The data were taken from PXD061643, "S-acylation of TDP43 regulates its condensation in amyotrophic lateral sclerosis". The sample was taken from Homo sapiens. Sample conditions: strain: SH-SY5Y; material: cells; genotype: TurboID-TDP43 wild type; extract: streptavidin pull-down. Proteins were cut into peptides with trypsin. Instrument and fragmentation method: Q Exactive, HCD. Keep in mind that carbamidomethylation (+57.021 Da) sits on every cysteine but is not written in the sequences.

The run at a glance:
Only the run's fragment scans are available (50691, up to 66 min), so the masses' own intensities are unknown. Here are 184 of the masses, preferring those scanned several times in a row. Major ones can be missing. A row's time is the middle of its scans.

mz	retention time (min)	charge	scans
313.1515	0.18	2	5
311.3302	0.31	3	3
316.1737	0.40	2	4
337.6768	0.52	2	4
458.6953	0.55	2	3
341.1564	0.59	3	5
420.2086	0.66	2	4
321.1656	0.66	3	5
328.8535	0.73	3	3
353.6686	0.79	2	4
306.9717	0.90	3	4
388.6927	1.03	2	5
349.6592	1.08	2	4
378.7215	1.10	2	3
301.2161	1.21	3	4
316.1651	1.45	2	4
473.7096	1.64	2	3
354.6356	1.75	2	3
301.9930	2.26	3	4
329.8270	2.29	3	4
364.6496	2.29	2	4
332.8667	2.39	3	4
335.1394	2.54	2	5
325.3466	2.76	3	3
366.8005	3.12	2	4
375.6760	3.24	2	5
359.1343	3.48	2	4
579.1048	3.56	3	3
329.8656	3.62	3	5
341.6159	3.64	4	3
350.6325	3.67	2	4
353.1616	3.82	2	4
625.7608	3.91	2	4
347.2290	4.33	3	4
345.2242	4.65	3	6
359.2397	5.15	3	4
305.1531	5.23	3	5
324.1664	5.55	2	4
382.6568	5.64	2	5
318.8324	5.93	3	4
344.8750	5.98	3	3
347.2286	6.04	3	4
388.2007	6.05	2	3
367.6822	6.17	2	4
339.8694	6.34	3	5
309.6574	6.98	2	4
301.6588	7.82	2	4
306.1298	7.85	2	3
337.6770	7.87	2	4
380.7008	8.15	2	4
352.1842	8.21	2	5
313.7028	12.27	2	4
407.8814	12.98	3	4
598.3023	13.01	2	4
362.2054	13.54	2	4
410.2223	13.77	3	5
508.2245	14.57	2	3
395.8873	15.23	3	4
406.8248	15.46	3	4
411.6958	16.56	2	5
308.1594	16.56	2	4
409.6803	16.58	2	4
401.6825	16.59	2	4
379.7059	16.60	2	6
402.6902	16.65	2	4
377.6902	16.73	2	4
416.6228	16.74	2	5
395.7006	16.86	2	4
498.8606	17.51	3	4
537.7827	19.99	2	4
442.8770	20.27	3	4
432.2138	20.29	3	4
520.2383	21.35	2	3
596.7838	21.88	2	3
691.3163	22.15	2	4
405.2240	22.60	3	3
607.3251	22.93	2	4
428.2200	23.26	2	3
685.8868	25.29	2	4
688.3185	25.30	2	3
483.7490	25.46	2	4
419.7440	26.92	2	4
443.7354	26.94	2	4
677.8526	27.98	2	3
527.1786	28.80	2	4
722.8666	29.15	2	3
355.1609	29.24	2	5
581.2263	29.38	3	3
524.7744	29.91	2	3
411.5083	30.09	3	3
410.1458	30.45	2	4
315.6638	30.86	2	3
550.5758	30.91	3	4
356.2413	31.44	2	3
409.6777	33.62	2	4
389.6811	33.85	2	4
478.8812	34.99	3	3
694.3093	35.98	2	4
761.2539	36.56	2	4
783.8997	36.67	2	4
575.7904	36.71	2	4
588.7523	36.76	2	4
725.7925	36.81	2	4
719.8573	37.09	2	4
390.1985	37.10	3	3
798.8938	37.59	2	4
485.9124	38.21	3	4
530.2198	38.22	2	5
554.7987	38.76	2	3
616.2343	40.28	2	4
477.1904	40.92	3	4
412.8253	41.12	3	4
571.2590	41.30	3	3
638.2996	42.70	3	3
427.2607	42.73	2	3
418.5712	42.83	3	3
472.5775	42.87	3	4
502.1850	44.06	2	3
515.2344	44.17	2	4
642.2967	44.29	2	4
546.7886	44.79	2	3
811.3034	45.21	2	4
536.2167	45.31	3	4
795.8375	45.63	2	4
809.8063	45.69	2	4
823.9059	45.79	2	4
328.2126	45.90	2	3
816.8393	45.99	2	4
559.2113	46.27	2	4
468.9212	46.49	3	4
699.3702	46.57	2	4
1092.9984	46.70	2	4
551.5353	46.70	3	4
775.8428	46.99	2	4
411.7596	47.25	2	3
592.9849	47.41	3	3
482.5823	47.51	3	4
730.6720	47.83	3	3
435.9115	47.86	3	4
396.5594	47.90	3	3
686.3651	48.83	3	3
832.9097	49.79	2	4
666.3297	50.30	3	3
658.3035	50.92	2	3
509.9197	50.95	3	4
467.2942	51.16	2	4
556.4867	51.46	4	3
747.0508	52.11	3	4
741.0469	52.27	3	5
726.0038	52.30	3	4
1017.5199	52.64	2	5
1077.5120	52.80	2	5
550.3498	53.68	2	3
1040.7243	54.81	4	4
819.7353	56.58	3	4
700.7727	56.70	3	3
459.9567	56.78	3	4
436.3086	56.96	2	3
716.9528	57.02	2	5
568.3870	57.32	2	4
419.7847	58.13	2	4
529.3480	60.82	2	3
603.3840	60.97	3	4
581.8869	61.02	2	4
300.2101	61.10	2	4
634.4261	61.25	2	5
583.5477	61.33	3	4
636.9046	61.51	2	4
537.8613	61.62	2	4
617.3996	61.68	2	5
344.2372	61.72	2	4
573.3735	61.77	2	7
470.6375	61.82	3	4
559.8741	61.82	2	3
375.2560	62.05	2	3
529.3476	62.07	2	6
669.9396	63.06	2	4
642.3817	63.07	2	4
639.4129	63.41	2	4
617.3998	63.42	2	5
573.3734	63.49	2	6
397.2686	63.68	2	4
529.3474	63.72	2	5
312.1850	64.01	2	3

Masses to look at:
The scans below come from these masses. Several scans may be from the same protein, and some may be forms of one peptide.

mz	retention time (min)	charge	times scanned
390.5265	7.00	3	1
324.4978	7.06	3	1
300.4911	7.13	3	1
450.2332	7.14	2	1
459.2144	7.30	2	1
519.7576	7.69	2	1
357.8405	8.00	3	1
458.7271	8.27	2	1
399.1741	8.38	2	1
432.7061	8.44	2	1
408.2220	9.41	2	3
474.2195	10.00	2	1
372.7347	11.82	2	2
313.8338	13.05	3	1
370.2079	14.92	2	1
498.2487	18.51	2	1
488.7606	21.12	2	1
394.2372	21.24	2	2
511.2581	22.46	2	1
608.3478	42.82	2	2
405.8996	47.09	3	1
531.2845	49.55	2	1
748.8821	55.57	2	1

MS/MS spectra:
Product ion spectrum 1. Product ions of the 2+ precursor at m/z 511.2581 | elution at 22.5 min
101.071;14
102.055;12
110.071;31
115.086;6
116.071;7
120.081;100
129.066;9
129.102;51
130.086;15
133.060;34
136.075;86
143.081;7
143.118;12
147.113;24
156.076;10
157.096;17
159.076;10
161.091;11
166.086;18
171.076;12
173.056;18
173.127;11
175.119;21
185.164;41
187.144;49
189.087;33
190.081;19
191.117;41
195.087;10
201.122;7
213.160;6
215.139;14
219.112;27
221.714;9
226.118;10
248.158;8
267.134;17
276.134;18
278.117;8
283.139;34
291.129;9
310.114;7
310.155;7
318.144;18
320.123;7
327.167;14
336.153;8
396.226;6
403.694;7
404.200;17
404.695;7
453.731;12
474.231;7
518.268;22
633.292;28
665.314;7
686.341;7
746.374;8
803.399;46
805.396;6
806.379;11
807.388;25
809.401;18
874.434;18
Peak labels: imm(F) (120.081), y7 (803.399), a2 (191.117), y5 (633.292), b2 (219.112), y4 (518.268), y1 (175.119), y8 (874.434), b3 (276.134), imm(Q) (101.071), y6 (746.374)
Possible sequences:
1. FAGLDTNQR, 99%
Source protein: Pre-mRNA cleavage complex 2 protein Pcf11 (PCF11, O94913)

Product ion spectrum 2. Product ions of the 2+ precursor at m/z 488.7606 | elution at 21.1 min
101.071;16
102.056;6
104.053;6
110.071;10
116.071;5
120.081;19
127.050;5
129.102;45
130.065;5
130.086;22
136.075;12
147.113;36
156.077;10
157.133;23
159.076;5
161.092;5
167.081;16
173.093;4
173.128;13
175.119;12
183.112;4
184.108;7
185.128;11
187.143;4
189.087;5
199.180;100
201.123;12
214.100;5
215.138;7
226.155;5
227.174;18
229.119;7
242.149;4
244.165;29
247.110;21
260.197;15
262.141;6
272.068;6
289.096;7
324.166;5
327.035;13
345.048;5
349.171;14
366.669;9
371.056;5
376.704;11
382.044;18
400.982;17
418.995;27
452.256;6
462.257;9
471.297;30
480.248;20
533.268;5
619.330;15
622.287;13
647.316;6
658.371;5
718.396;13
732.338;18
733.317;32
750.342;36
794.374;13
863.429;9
Peak labels: a2 (199.180), y1-18 (129.102), y1 (147.113), y6 (750.342), y6-17 (733.317), y1-17 (130.086), precursor-17^2 (480.248), b2 (227.174), y6-18 (732.338), imm(Q) (101.071), y3 (349.171), y5 (622.287), y7 (863.429), y6-18^2 (366.669), y4 (462.257), y2 (262.141)
Possible sequences:
1. LIQCLSDK, 99%
Source protein: Transportin-1 (TNPO1, Q92973) (or a close relative)

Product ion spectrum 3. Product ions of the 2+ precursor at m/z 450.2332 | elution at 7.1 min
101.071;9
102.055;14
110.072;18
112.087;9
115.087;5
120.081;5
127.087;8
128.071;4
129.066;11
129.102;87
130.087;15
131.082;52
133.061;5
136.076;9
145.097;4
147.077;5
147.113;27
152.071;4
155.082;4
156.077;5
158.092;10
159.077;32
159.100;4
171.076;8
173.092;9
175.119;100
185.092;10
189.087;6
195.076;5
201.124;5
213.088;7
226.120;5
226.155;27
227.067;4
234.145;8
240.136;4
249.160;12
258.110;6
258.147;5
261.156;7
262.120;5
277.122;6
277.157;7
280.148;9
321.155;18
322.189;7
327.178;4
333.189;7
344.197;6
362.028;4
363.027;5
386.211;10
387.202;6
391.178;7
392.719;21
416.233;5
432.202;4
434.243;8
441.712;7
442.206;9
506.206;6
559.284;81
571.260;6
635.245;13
Peak labels: y1 (175.119), y5 (559.284), y7^2 (392.719), imm(E) (102.055), y1-17 (158.092), a2 (185.092), imm(R-17) (112.087), y5^2 (280.148), b2 (213.088), y3 (333.189), y6^2 (344.197), b2-18 (195.076)
Possible sequences:
1. DPKPEASR, 90%
Source protein: Death-inducer obliterator 1 (DIDO1, Q9BTC0)

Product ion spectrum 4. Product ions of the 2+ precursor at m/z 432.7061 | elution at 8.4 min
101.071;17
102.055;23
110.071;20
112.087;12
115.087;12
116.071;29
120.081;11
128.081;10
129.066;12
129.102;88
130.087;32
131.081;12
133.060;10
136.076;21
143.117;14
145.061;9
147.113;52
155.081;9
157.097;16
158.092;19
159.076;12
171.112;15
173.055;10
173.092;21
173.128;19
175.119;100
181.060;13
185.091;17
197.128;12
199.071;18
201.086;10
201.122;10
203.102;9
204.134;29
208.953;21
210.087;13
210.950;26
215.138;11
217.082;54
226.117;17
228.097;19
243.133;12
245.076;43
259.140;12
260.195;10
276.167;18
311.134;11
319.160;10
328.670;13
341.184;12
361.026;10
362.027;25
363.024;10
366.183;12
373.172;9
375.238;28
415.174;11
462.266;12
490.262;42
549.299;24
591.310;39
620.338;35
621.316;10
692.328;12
Peak labels: y1 (175.119), a2 (217.082), b2 (245.076), y6 (620.338), y3 (375.238), y5 (549.299), imm(E) (102.055), y1-17 (158.092), y2 (276.167), y2-17 (259.140), imm(R-17) (112.087), y4 (462.266)
Possible sequences:
1. DEASSVTR, 85%
2. DGTTDVTR, 15%
Source protein: Zinc finger CCCH domain-containing protein 18 (ZC3H18, Q86VM9)

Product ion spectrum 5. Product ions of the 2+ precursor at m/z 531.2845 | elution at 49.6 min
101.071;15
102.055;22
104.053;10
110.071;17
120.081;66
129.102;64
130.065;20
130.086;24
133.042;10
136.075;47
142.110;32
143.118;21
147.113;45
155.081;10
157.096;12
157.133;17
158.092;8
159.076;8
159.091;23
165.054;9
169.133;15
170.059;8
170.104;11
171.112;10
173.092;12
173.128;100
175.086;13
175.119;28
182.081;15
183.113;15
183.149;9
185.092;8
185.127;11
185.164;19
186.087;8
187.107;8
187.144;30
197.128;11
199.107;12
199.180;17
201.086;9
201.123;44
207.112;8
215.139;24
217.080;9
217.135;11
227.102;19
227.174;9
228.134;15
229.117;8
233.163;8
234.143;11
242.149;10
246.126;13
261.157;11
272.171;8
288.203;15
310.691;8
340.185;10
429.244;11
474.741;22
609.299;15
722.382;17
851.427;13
Peak labels: imm(F) (120.081), y1 (175.119), imm(E) (102.055), y8^2 (474.741), y6 (722.382), y5 (609.299), y7 (851.427), b3 (340.185), a2 (183.149), y1-17 (158.092)
Possible sequences:
1. LPELFETGR, 99%
Source protein: Immunoglobulin-binding protein 1 (IGBP1, P78318)

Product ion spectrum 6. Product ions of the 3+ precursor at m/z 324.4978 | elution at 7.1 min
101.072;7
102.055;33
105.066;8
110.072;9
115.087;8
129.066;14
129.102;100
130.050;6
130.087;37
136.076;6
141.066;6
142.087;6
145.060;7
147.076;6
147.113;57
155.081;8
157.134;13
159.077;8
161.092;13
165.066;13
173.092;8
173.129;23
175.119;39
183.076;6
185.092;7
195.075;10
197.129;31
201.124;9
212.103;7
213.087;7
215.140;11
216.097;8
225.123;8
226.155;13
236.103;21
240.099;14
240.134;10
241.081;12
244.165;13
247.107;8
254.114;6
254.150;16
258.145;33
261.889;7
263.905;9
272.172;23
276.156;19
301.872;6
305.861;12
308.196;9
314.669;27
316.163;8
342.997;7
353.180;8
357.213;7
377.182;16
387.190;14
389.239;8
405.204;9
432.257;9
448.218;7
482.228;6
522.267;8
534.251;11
Peak labels: y1 (175.119), imm(E) (102.055), y2 (272.172), b2 (226.155), b2-17^2 (105.066)
Possible sequences:
1. KPEEESPR, 80%
2. something else, 20%
Source protein: Nuclear autoantigenic sperm protein (NASP, P49321), if the peptide is right

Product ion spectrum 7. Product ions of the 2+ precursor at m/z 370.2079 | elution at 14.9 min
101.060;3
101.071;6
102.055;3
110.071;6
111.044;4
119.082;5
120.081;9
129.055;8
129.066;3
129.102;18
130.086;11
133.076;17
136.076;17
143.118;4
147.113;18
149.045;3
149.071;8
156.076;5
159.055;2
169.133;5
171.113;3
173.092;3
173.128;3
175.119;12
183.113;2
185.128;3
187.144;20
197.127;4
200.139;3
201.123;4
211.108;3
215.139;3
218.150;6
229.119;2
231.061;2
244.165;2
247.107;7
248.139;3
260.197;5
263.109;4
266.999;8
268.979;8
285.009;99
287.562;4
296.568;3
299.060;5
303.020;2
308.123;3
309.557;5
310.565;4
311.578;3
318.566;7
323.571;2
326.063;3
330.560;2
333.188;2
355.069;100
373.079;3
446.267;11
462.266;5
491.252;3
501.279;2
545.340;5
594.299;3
Peak labels: y1-18 (129.102), y1 (147.113), y1-17 (130.086), y4 (446.267), imm(H) (110.071), y2 (260.197)
Possible sequences:
1. HVGDALK, 90%
Source protein: Transient receptor potential cation channel subfamily M member 7 (TRPM7, Q96QT4) (or a close relative)

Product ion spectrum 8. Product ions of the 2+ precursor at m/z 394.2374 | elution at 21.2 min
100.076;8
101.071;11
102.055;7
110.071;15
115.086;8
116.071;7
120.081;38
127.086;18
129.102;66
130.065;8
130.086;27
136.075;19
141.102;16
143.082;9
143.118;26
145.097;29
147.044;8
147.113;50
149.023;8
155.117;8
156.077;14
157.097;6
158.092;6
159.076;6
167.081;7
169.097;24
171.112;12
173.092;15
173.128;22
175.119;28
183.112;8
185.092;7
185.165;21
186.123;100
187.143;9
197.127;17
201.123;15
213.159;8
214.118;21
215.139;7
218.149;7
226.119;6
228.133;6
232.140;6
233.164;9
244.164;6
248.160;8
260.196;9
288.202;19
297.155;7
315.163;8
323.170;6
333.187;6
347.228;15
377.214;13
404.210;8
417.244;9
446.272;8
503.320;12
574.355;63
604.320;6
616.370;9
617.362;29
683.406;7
Peak labels: y5 (617.362), y1 (175.119), a2 (143.118), y2 (288.202), b2 (171.112), y3 (417.244), imm(E) (102.055), y1-17 (158.092)
Possible sequences:
1. VASLELR, 60%
2. something else, 40%
Source protein: Nesprin-1 (SYNE1, Q8NF91), if the peptide is right

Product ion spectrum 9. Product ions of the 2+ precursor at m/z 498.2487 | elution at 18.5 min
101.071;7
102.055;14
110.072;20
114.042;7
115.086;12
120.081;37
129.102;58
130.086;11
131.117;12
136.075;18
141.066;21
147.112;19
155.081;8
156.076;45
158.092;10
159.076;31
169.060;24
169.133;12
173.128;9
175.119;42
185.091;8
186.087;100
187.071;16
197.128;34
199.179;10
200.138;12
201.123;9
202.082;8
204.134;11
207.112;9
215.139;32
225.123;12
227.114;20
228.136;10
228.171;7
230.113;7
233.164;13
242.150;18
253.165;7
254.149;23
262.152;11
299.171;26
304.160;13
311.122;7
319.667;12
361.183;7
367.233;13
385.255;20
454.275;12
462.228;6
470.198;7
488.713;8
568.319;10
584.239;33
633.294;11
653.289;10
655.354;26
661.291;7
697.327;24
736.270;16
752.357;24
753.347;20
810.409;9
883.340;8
Peak labels: b2 (186.087), y1 (156.076), y5 (584.239), b3 (299.171), b2-17 (169.060), y6 (697.327), b7-17 (752.357), imm(H) (110.072), y2 (227.114), imm(E) (102.055), a2 (158.092), y7 (810.409), y4 (470.198)
Possible sequences:
1. ANLLNNEAH, 99%
Source protein: ATP-dependent DNA helicase Q1 (RECQL, P46063)

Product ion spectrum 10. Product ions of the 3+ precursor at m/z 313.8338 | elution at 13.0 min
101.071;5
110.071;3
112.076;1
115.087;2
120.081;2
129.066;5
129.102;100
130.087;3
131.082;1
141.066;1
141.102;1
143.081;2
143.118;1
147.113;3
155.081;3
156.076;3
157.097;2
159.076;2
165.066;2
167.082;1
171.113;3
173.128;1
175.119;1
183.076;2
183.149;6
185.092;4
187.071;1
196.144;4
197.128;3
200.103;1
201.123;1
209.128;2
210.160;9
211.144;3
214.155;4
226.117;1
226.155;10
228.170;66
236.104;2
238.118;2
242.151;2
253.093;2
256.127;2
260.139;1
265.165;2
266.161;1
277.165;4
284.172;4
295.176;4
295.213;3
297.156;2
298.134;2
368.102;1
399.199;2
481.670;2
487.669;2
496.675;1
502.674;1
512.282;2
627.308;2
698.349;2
Peak labels: y1-18 (129.102), a3 (214.155), b4-18 (295.176), y2 (284.172), y1 (147.113), imm(H) (110.071), y1-17 (130.087), b2 (171.113), y5 (627.308), y6 (698.349), y3 (399.199), y4 (512.282), b3 (242.151), y2-18 (266.161), a2 (143.118), y3^2 (200.103)
Possible sequences:
1. LGAADIDHK, 90%
Source protein: Splicing factor 3B subunit 1 (SF3B1, O75533)

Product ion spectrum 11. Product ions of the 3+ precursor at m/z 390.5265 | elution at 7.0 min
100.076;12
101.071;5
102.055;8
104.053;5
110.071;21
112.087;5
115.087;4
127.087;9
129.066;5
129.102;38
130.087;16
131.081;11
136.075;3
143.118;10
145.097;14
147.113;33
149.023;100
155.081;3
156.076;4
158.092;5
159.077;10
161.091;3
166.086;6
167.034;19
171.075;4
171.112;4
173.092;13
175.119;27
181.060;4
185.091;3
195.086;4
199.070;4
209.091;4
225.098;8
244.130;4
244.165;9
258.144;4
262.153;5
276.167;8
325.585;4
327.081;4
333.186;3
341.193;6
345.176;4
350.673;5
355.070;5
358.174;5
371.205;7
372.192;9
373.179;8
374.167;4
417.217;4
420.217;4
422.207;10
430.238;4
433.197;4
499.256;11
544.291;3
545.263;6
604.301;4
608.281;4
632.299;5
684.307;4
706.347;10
Peak labels: y1 (175.119), imm(H) (110.071), a2 (145.097), b2 (173.092), y9^2 (422.207), y8 (706.347), imm(R-17) (112.087), y7-17 (632.299), y1-17 (158.092), y4 (420.217), y3 (333.186), b2-18 (155.081)
Possible sequences:
1. ATPGHGGATSSAR, 99%
Source protein: Splicing factor 3B subunit 1 (SF3B1, O75533)

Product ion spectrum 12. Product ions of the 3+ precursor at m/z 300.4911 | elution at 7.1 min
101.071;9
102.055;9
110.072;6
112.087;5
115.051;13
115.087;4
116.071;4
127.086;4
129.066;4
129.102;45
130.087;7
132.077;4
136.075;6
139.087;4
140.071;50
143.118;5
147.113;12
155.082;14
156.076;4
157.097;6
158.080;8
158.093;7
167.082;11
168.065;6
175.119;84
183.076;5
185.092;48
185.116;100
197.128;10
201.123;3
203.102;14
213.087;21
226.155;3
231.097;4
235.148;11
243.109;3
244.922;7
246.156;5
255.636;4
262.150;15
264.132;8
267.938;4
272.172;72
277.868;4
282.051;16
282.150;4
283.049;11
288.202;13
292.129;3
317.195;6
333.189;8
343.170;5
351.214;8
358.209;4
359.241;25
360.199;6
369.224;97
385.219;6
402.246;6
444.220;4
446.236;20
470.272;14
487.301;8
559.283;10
The same neutral mass as scan 3, in a different charge state and at about the same time. The peaks in common include scan 3's b2, y1, y3 and y5.
Peak labels: y1 (175.119), a2 (185.092), b2 (213.087), y2 (262.150), y5 (559.283), imm(E) (102.055), y3 (333.189), y1-17 (158.093), imm(R-17) (112.087), y4-18 (444.220)
Possible sequences:
1. DPKPEASR, 98%
Source protein: Death-inducer obliterator 1 (DIDO1, Q9BTC0)

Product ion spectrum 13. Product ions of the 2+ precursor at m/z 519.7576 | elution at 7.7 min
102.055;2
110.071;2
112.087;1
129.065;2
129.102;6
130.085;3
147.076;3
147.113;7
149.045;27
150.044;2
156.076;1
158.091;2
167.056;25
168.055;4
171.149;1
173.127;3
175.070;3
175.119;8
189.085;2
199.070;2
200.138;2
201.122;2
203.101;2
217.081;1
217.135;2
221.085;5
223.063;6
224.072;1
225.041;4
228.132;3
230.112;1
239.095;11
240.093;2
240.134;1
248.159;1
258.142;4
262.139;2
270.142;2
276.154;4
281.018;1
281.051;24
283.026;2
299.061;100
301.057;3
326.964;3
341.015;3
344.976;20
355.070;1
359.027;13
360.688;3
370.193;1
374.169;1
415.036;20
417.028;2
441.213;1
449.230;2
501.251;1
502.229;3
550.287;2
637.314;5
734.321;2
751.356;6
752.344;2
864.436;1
Peak labels: y1 (147.113), y1-18 (129.102), y7 (751.356), y6 (637.314), a2 (147.076), b2 (175.070), y1-17 (130.085), b3-18 (270.142), y4 (449.230), y7-17 (734.321), y5 (550.287), y2 (248.159), y8 (864.436)
Possible sequences:
1. SSLNSTSNTK, 90%
Source protein: Zinc finger RNA-binding protein (ZFR, Q96KR1)

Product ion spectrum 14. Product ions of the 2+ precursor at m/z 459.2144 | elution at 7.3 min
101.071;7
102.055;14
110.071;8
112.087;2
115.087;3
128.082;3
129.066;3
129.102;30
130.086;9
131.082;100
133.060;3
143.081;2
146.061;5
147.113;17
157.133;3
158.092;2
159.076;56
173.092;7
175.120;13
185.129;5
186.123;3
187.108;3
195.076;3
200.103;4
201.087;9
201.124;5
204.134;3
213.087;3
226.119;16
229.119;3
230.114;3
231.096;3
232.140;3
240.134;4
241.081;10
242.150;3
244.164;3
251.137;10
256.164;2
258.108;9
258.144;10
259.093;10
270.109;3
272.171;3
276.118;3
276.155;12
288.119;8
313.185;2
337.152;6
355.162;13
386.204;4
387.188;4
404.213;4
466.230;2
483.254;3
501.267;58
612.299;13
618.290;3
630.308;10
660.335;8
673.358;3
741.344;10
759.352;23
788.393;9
Peak labels: a2 (131.082), y4 (501.267), b2 (159.076), y1-18 (129.102), y6 (759.352), y1 (147.113), int(PQ) (226.119), imm(E) (102.055), int(EPQ) (355.162), y5-18 (612.299), y2 (276.155), y4^2 (251.137), y6-18 (741.344), y2-18 (258.144), int(EE-18) (241.081), y5 (630.308), int(EE) (259.093), int(QE) (258.108), y1-17 (130.086), int(AE) (201.087), b3 (288.119), imm(Q) (101.071), int(AE-28) (173.092), int(EPQ-18) (337.152), y3-17 (387.188), y3 (404.213), y3-18 (386.204), y4-18 (483.254), int(QE-28) (230.114), b3-18 (270.109), int(EE-28) (231.096)
Possible sequences:
1. SAEEPQEK, 99%
Source protein: Nuclear autoantigenic sperm protein (NASP, P49321)

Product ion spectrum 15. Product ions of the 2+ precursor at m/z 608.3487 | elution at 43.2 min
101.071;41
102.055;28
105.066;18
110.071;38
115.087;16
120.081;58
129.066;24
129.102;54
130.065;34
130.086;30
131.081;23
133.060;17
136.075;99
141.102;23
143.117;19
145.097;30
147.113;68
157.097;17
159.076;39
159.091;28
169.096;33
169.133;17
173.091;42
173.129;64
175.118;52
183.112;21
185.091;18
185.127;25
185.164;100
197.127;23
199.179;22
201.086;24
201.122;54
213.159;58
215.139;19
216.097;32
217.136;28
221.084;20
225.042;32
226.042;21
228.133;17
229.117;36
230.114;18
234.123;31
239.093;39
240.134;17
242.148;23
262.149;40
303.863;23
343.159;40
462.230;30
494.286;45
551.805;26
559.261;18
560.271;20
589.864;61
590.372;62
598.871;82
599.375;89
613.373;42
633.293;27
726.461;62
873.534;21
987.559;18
Peak labels: y1 (147.113), y6 (726.461), imm(F) (120.081), y1-18 (129.102), a2 (201.122), y8^2 (494.286), y5 (613.373), b3 (343.159), b2 (229.117), y1-17 (130.086), y9^2 (551.805), y7 (873.534), y8 (987.559)
Possible sequences:
1. LDNFINRPVK, 99%
Source protein: Bifunctional ligase/repressor BirA (birA, P06709, Escherichia coli), a common contaminant

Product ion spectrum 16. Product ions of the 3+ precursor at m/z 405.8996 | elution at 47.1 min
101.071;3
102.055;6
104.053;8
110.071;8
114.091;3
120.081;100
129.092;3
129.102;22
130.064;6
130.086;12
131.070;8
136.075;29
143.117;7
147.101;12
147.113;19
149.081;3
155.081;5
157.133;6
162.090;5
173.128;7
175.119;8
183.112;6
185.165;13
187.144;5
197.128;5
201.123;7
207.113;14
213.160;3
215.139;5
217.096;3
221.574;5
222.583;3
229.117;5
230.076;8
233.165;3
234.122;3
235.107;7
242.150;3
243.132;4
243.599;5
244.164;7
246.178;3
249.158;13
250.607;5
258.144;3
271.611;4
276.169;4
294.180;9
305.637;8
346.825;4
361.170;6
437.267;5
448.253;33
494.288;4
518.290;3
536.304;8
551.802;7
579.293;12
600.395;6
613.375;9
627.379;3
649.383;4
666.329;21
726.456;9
Same neutral mass as scan 15, at another charge, but 4 min later. Recurring here: that scan's b2, y1, y5, y6, y8^2 and y9^2.
Peak labels: imm(F) (120.081), y1-18 (129.102), y1 (147.113), y1-17 (130.086), y5 (613.375), y6 (726.456), a2 (201.123), y9^2 (551.802), y7^2 (437.267), b2 (229.117), y8^2 (494.288), y2 (246.178)
Possible sequences:
1. LDNFINRPVK, 99%
Source protein: Bifunctional ligase/repressor BirA (birA, P06709, Escherichia coli), a common contaminant

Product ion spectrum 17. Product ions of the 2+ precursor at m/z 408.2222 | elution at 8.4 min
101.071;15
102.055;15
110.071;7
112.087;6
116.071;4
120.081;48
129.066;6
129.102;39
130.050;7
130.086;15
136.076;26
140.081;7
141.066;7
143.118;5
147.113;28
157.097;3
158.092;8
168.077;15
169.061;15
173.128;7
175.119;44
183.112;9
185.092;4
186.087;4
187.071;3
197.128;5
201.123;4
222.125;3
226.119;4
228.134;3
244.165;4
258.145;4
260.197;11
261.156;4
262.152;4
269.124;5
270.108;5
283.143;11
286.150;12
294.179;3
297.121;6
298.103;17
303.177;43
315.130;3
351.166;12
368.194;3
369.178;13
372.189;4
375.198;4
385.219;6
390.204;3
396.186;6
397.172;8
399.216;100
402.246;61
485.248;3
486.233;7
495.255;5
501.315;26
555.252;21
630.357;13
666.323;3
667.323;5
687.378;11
Peak labels: precursor-18^2 (399.216), y3 (402.246), y1 (175.119), y2 (303.177), y4 (501.315), b3-17 (298.103), imm(E) (102.055), b2-18 (168.077), b2-17 (169.061), a1 (101.071), y5 (630.357), y2-17 (286.150), y6 (687.378), b4-17 (397.172), a2 (158.092), b3-18 (297.121), b4-18 (396.186), imm(R-17) (112.087), y3-17 (385.219), b5-18 (495.255), b2 (186.087), b3 (315.130), int(VQ) (228.134), int(GE) (187.071)
Possible sequences:
1. QGEVVQR, 99%
Source protein: Negative elongation factor B (NELFB, Q8WX92)

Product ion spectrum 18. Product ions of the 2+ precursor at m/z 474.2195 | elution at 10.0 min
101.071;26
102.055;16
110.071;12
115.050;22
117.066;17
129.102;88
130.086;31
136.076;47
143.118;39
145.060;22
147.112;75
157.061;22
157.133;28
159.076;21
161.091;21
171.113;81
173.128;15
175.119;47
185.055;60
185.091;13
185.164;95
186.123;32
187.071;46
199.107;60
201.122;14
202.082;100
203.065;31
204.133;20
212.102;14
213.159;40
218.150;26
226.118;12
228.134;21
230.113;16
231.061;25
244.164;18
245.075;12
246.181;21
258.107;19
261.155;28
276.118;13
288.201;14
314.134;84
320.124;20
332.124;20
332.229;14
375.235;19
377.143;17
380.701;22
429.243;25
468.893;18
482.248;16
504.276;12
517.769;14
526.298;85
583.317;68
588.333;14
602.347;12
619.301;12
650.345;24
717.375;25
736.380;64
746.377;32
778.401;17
Peak labels: y1-18 (129.102), y1 (147.112), y1-17 (130.086), a2 (203.065), imm(Q) (101.071), y2 (218.150), y6 (717.375), b2 (231.061), imm(E) (102.055), y2-17 (201.122), y5 (588.333)
Possible sequences:
1. DDEEQIAK, 90%
Source protein: ESF1 homolog (ESF1, Q9H501)

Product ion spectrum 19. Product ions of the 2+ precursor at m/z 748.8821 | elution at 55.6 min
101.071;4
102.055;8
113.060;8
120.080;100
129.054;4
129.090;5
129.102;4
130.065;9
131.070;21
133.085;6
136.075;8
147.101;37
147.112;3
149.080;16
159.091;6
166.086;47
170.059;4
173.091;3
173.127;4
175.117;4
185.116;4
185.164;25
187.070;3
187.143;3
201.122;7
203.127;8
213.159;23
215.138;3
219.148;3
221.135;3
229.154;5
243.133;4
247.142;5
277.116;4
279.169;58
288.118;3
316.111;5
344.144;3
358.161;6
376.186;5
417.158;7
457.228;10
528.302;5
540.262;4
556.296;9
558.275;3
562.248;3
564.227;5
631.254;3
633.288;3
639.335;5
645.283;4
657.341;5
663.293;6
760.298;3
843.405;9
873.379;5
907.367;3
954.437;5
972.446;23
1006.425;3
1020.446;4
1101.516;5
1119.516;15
Peak labels: imm(F) (120.080), y2 (279.169), y1 (166.086), a2 (185.164), b9 (972.446), b2 (213.159), b10 (1119.516), b4 (457.228), b8 (843.405), b5 (556.296), imm(E) (102.055), int(VT) (201.122), int(TGEE) (417.158), int(LED) (358.161), b6 (657.341), int(EFV) (376.186), b9-18 (954.437), a5 (528.302), int(GEE) (316.111), int(FV) (247.142), b6-18 (639.335), int(VT-28) (173.127), int(LE) (243.133), int(EF) (277.116), int(TGE) (288.118), int(EDV) (344.144), int(GE) (187.070), int(FV-28) (219.148), int(LE-28) (215.138)
Possible sequences:
1. VLEDVTGEEFVLF, 99%
Source protein: Apoptosis inhibitor 5 (API5, Q9BZZ5)

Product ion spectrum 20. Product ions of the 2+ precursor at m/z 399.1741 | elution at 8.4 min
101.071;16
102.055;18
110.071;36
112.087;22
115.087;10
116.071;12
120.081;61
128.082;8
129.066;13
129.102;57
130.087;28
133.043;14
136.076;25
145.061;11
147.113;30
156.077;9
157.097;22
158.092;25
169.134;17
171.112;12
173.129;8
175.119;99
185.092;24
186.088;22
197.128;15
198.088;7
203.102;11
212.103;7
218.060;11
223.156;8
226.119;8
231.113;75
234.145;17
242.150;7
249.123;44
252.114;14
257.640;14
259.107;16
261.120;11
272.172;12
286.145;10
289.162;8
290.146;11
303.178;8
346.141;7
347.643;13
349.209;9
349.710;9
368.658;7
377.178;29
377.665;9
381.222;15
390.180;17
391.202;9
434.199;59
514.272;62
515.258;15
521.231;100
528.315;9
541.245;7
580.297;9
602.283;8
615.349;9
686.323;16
Peak labels: y5 (521.231), y1 (175.119), imm(F) (120.081), y4 (434.199), a2 (249.123), y3 (377.178), y1-17 (158.092), imm(R-17) (112.087), a1 (102.055), b2-18 (259.107), y5-18^2 (252.114), y2 (290.146), y5^2 (261.120), b3-18 (346.141)
Possible sequences:
1. EFSGSDR, 99%
Source protein: SNW domain-containing protein 1 (SNW1, Q13573) (or a close relative)

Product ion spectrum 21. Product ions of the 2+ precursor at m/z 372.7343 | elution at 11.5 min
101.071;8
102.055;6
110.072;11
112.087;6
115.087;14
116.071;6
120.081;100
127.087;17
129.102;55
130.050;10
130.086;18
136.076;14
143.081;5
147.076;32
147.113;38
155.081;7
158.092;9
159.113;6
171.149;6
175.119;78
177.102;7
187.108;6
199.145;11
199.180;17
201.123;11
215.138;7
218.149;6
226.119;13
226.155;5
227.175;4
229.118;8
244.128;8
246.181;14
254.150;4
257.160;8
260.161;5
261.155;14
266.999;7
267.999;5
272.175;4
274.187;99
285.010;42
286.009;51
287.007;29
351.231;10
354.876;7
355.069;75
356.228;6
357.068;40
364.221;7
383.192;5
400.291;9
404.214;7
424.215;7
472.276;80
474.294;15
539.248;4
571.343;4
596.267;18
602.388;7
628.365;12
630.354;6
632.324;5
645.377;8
Peak labels: y1-18 (129.102), y1 (147.113), y1-17 (130.086), y4 (474.294), y2 (246.181), precursor-17^2 (364.221), imm(E) (102.055), b4-17 (383.192), b3-17 (254.150)
Possible sequences:
1. KAAEVVK, 50%
2. something else, 50%
Source protein: Structural maintenance of chromosomes protein 4 (SMC4, Q9NTJ3), if the peptide is right

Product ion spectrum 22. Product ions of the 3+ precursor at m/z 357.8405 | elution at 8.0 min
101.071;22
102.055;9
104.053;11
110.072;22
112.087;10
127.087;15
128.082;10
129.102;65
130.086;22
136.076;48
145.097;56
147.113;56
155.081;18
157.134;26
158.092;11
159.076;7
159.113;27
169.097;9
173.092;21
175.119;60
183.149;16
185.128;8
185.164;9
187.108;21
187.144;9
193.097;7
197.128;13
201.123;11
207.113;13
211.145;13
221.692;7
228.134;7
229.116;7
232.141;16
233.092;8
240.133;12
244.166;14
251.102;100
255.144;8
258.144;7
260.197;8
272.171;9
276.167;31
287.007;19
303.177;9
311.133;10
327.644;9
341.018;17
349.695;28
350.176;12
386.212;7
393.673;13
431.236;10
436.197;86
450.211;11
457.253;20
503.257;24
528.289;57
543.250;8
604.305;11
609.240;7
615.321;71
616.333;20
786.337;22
Peak labels: y1-18 (129.102), y1 (147.113), a2 (145.097), y1-17 (130.086), imm(H) (110.072), imm(Q) (101.071), y7 (786.337), b2 (173.092), y2-17 (187.108), b2-18 (155.081), y7^2 (393.673), y8^2 (450.211), y6-17^2 (327.644), y5 (543.250)
Possible sequences:
1. TALDQDHSGK, 70%
2. something else, 30%
Source protein: Switch-associated protein 70 (SWAP70, Q9UH65), if the peptide is right

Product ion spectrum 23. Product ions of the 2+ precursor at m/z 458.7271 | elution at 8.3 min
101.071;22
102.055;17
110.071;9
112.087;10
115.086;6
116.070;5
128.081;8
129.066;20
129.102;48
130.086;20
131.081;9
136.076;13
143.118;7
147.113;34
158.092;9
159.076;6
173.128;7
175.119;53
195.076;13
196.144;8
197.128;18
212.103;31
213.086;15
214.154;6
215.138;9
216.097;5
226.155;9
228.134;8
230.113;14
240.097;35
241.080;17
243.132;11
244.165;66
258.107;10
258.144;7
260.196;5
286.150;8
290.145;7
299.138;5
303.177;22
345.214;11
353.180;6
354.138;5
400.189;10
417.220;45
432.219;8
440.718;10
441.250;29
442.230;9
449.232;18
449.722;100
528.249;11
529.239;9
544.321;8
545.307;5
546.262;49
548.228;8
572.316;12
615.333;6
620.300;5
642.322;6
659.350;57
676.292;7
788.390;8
Peak labels: precursor-18^2 (449.722), y5 (659.350), y1 (175.119), y4 (546.262), y3 (417.220), b2-18 (240.097), y2 (303.177), a1 (101.071), b2-17 (241.080), imm(E) (102.055), a2 (230.113), int(EL) (243.132), y4-18 (528.249), b2 (258.107), y3-17 (400.189), imm(R-17) (112.087), y4-17 (529.239), y1-17 (158.092), int(EL-28) (215.138), y6 (788.390), y2-17 (286.150), b3-18 (353.180), y5-17 (642.322)
Possible sequences:
1. QELENQR, 99%
Source protein: Switch-associated protein 70 (SWAP70, Q9UH65)

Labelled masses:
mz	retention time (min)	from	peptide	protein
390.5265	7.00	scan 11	ATPGHGGATSSAR	SF3B1
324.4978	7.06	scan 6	KPEEESPR (uncertain)	NASP, if the peptide is right
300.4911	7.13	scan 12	DPKPEASR	DIDO1
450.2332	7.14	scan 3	DPKPEASR	DIDO1
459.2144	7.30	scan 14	SAEEPQEK	NASP
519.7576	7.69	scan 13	SSLNSTSNTK	ZFR
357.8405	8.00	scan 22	TALDQDHSGK (uncertain)	SWAP70, if the peptide is right
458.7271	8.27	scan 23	QELENQR	SWAP70
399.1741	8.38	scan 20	EFSGSDR	SNW1 (or a close relative)
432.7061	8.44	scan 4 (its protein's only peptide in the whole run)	DEASSVTR	ZC3H18 (rests on one peptide)
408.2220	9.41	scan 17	QGEVVQR	NELFB
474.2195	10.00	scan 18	DDEEQIAK	ESF1
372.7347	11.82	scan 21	KAAEVVK (only a guess)	SMC4, if the peptide is right
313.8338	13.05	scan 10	LGAADIDHK	SF3B1
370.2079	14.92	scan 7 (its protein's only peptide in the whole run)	HVGDALK	TRPM7 (or a close relative) (rests on one peptide)
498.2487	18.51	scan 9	ANLLNNEAH	RECQL
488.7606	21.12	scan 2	LIQCLSDK	TNPO1 (or a close relative)
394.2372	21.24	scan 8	VASLELR (uncertain)	SYNE1, if the peptide is right
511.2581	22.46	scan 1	FAGLDTNQR	PCF11
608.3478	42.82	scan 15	LDNFINRPVK	birA of Escherichia coli, a contaminant
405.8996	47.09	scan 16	LDNFINRPVK	birA of Escherichia coli, a contaminant
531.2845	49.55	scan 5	LPELFETGR	IGBP1
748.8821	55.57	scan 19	VLEDVTGEEFVLF	API5

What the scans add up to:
- Scans 10 and 11: 2 peptides of Splicing factor 3B subunit 1 (SF3B1, O75533). These scans cover residues 277-289 and 879-887 of its 1304 residues.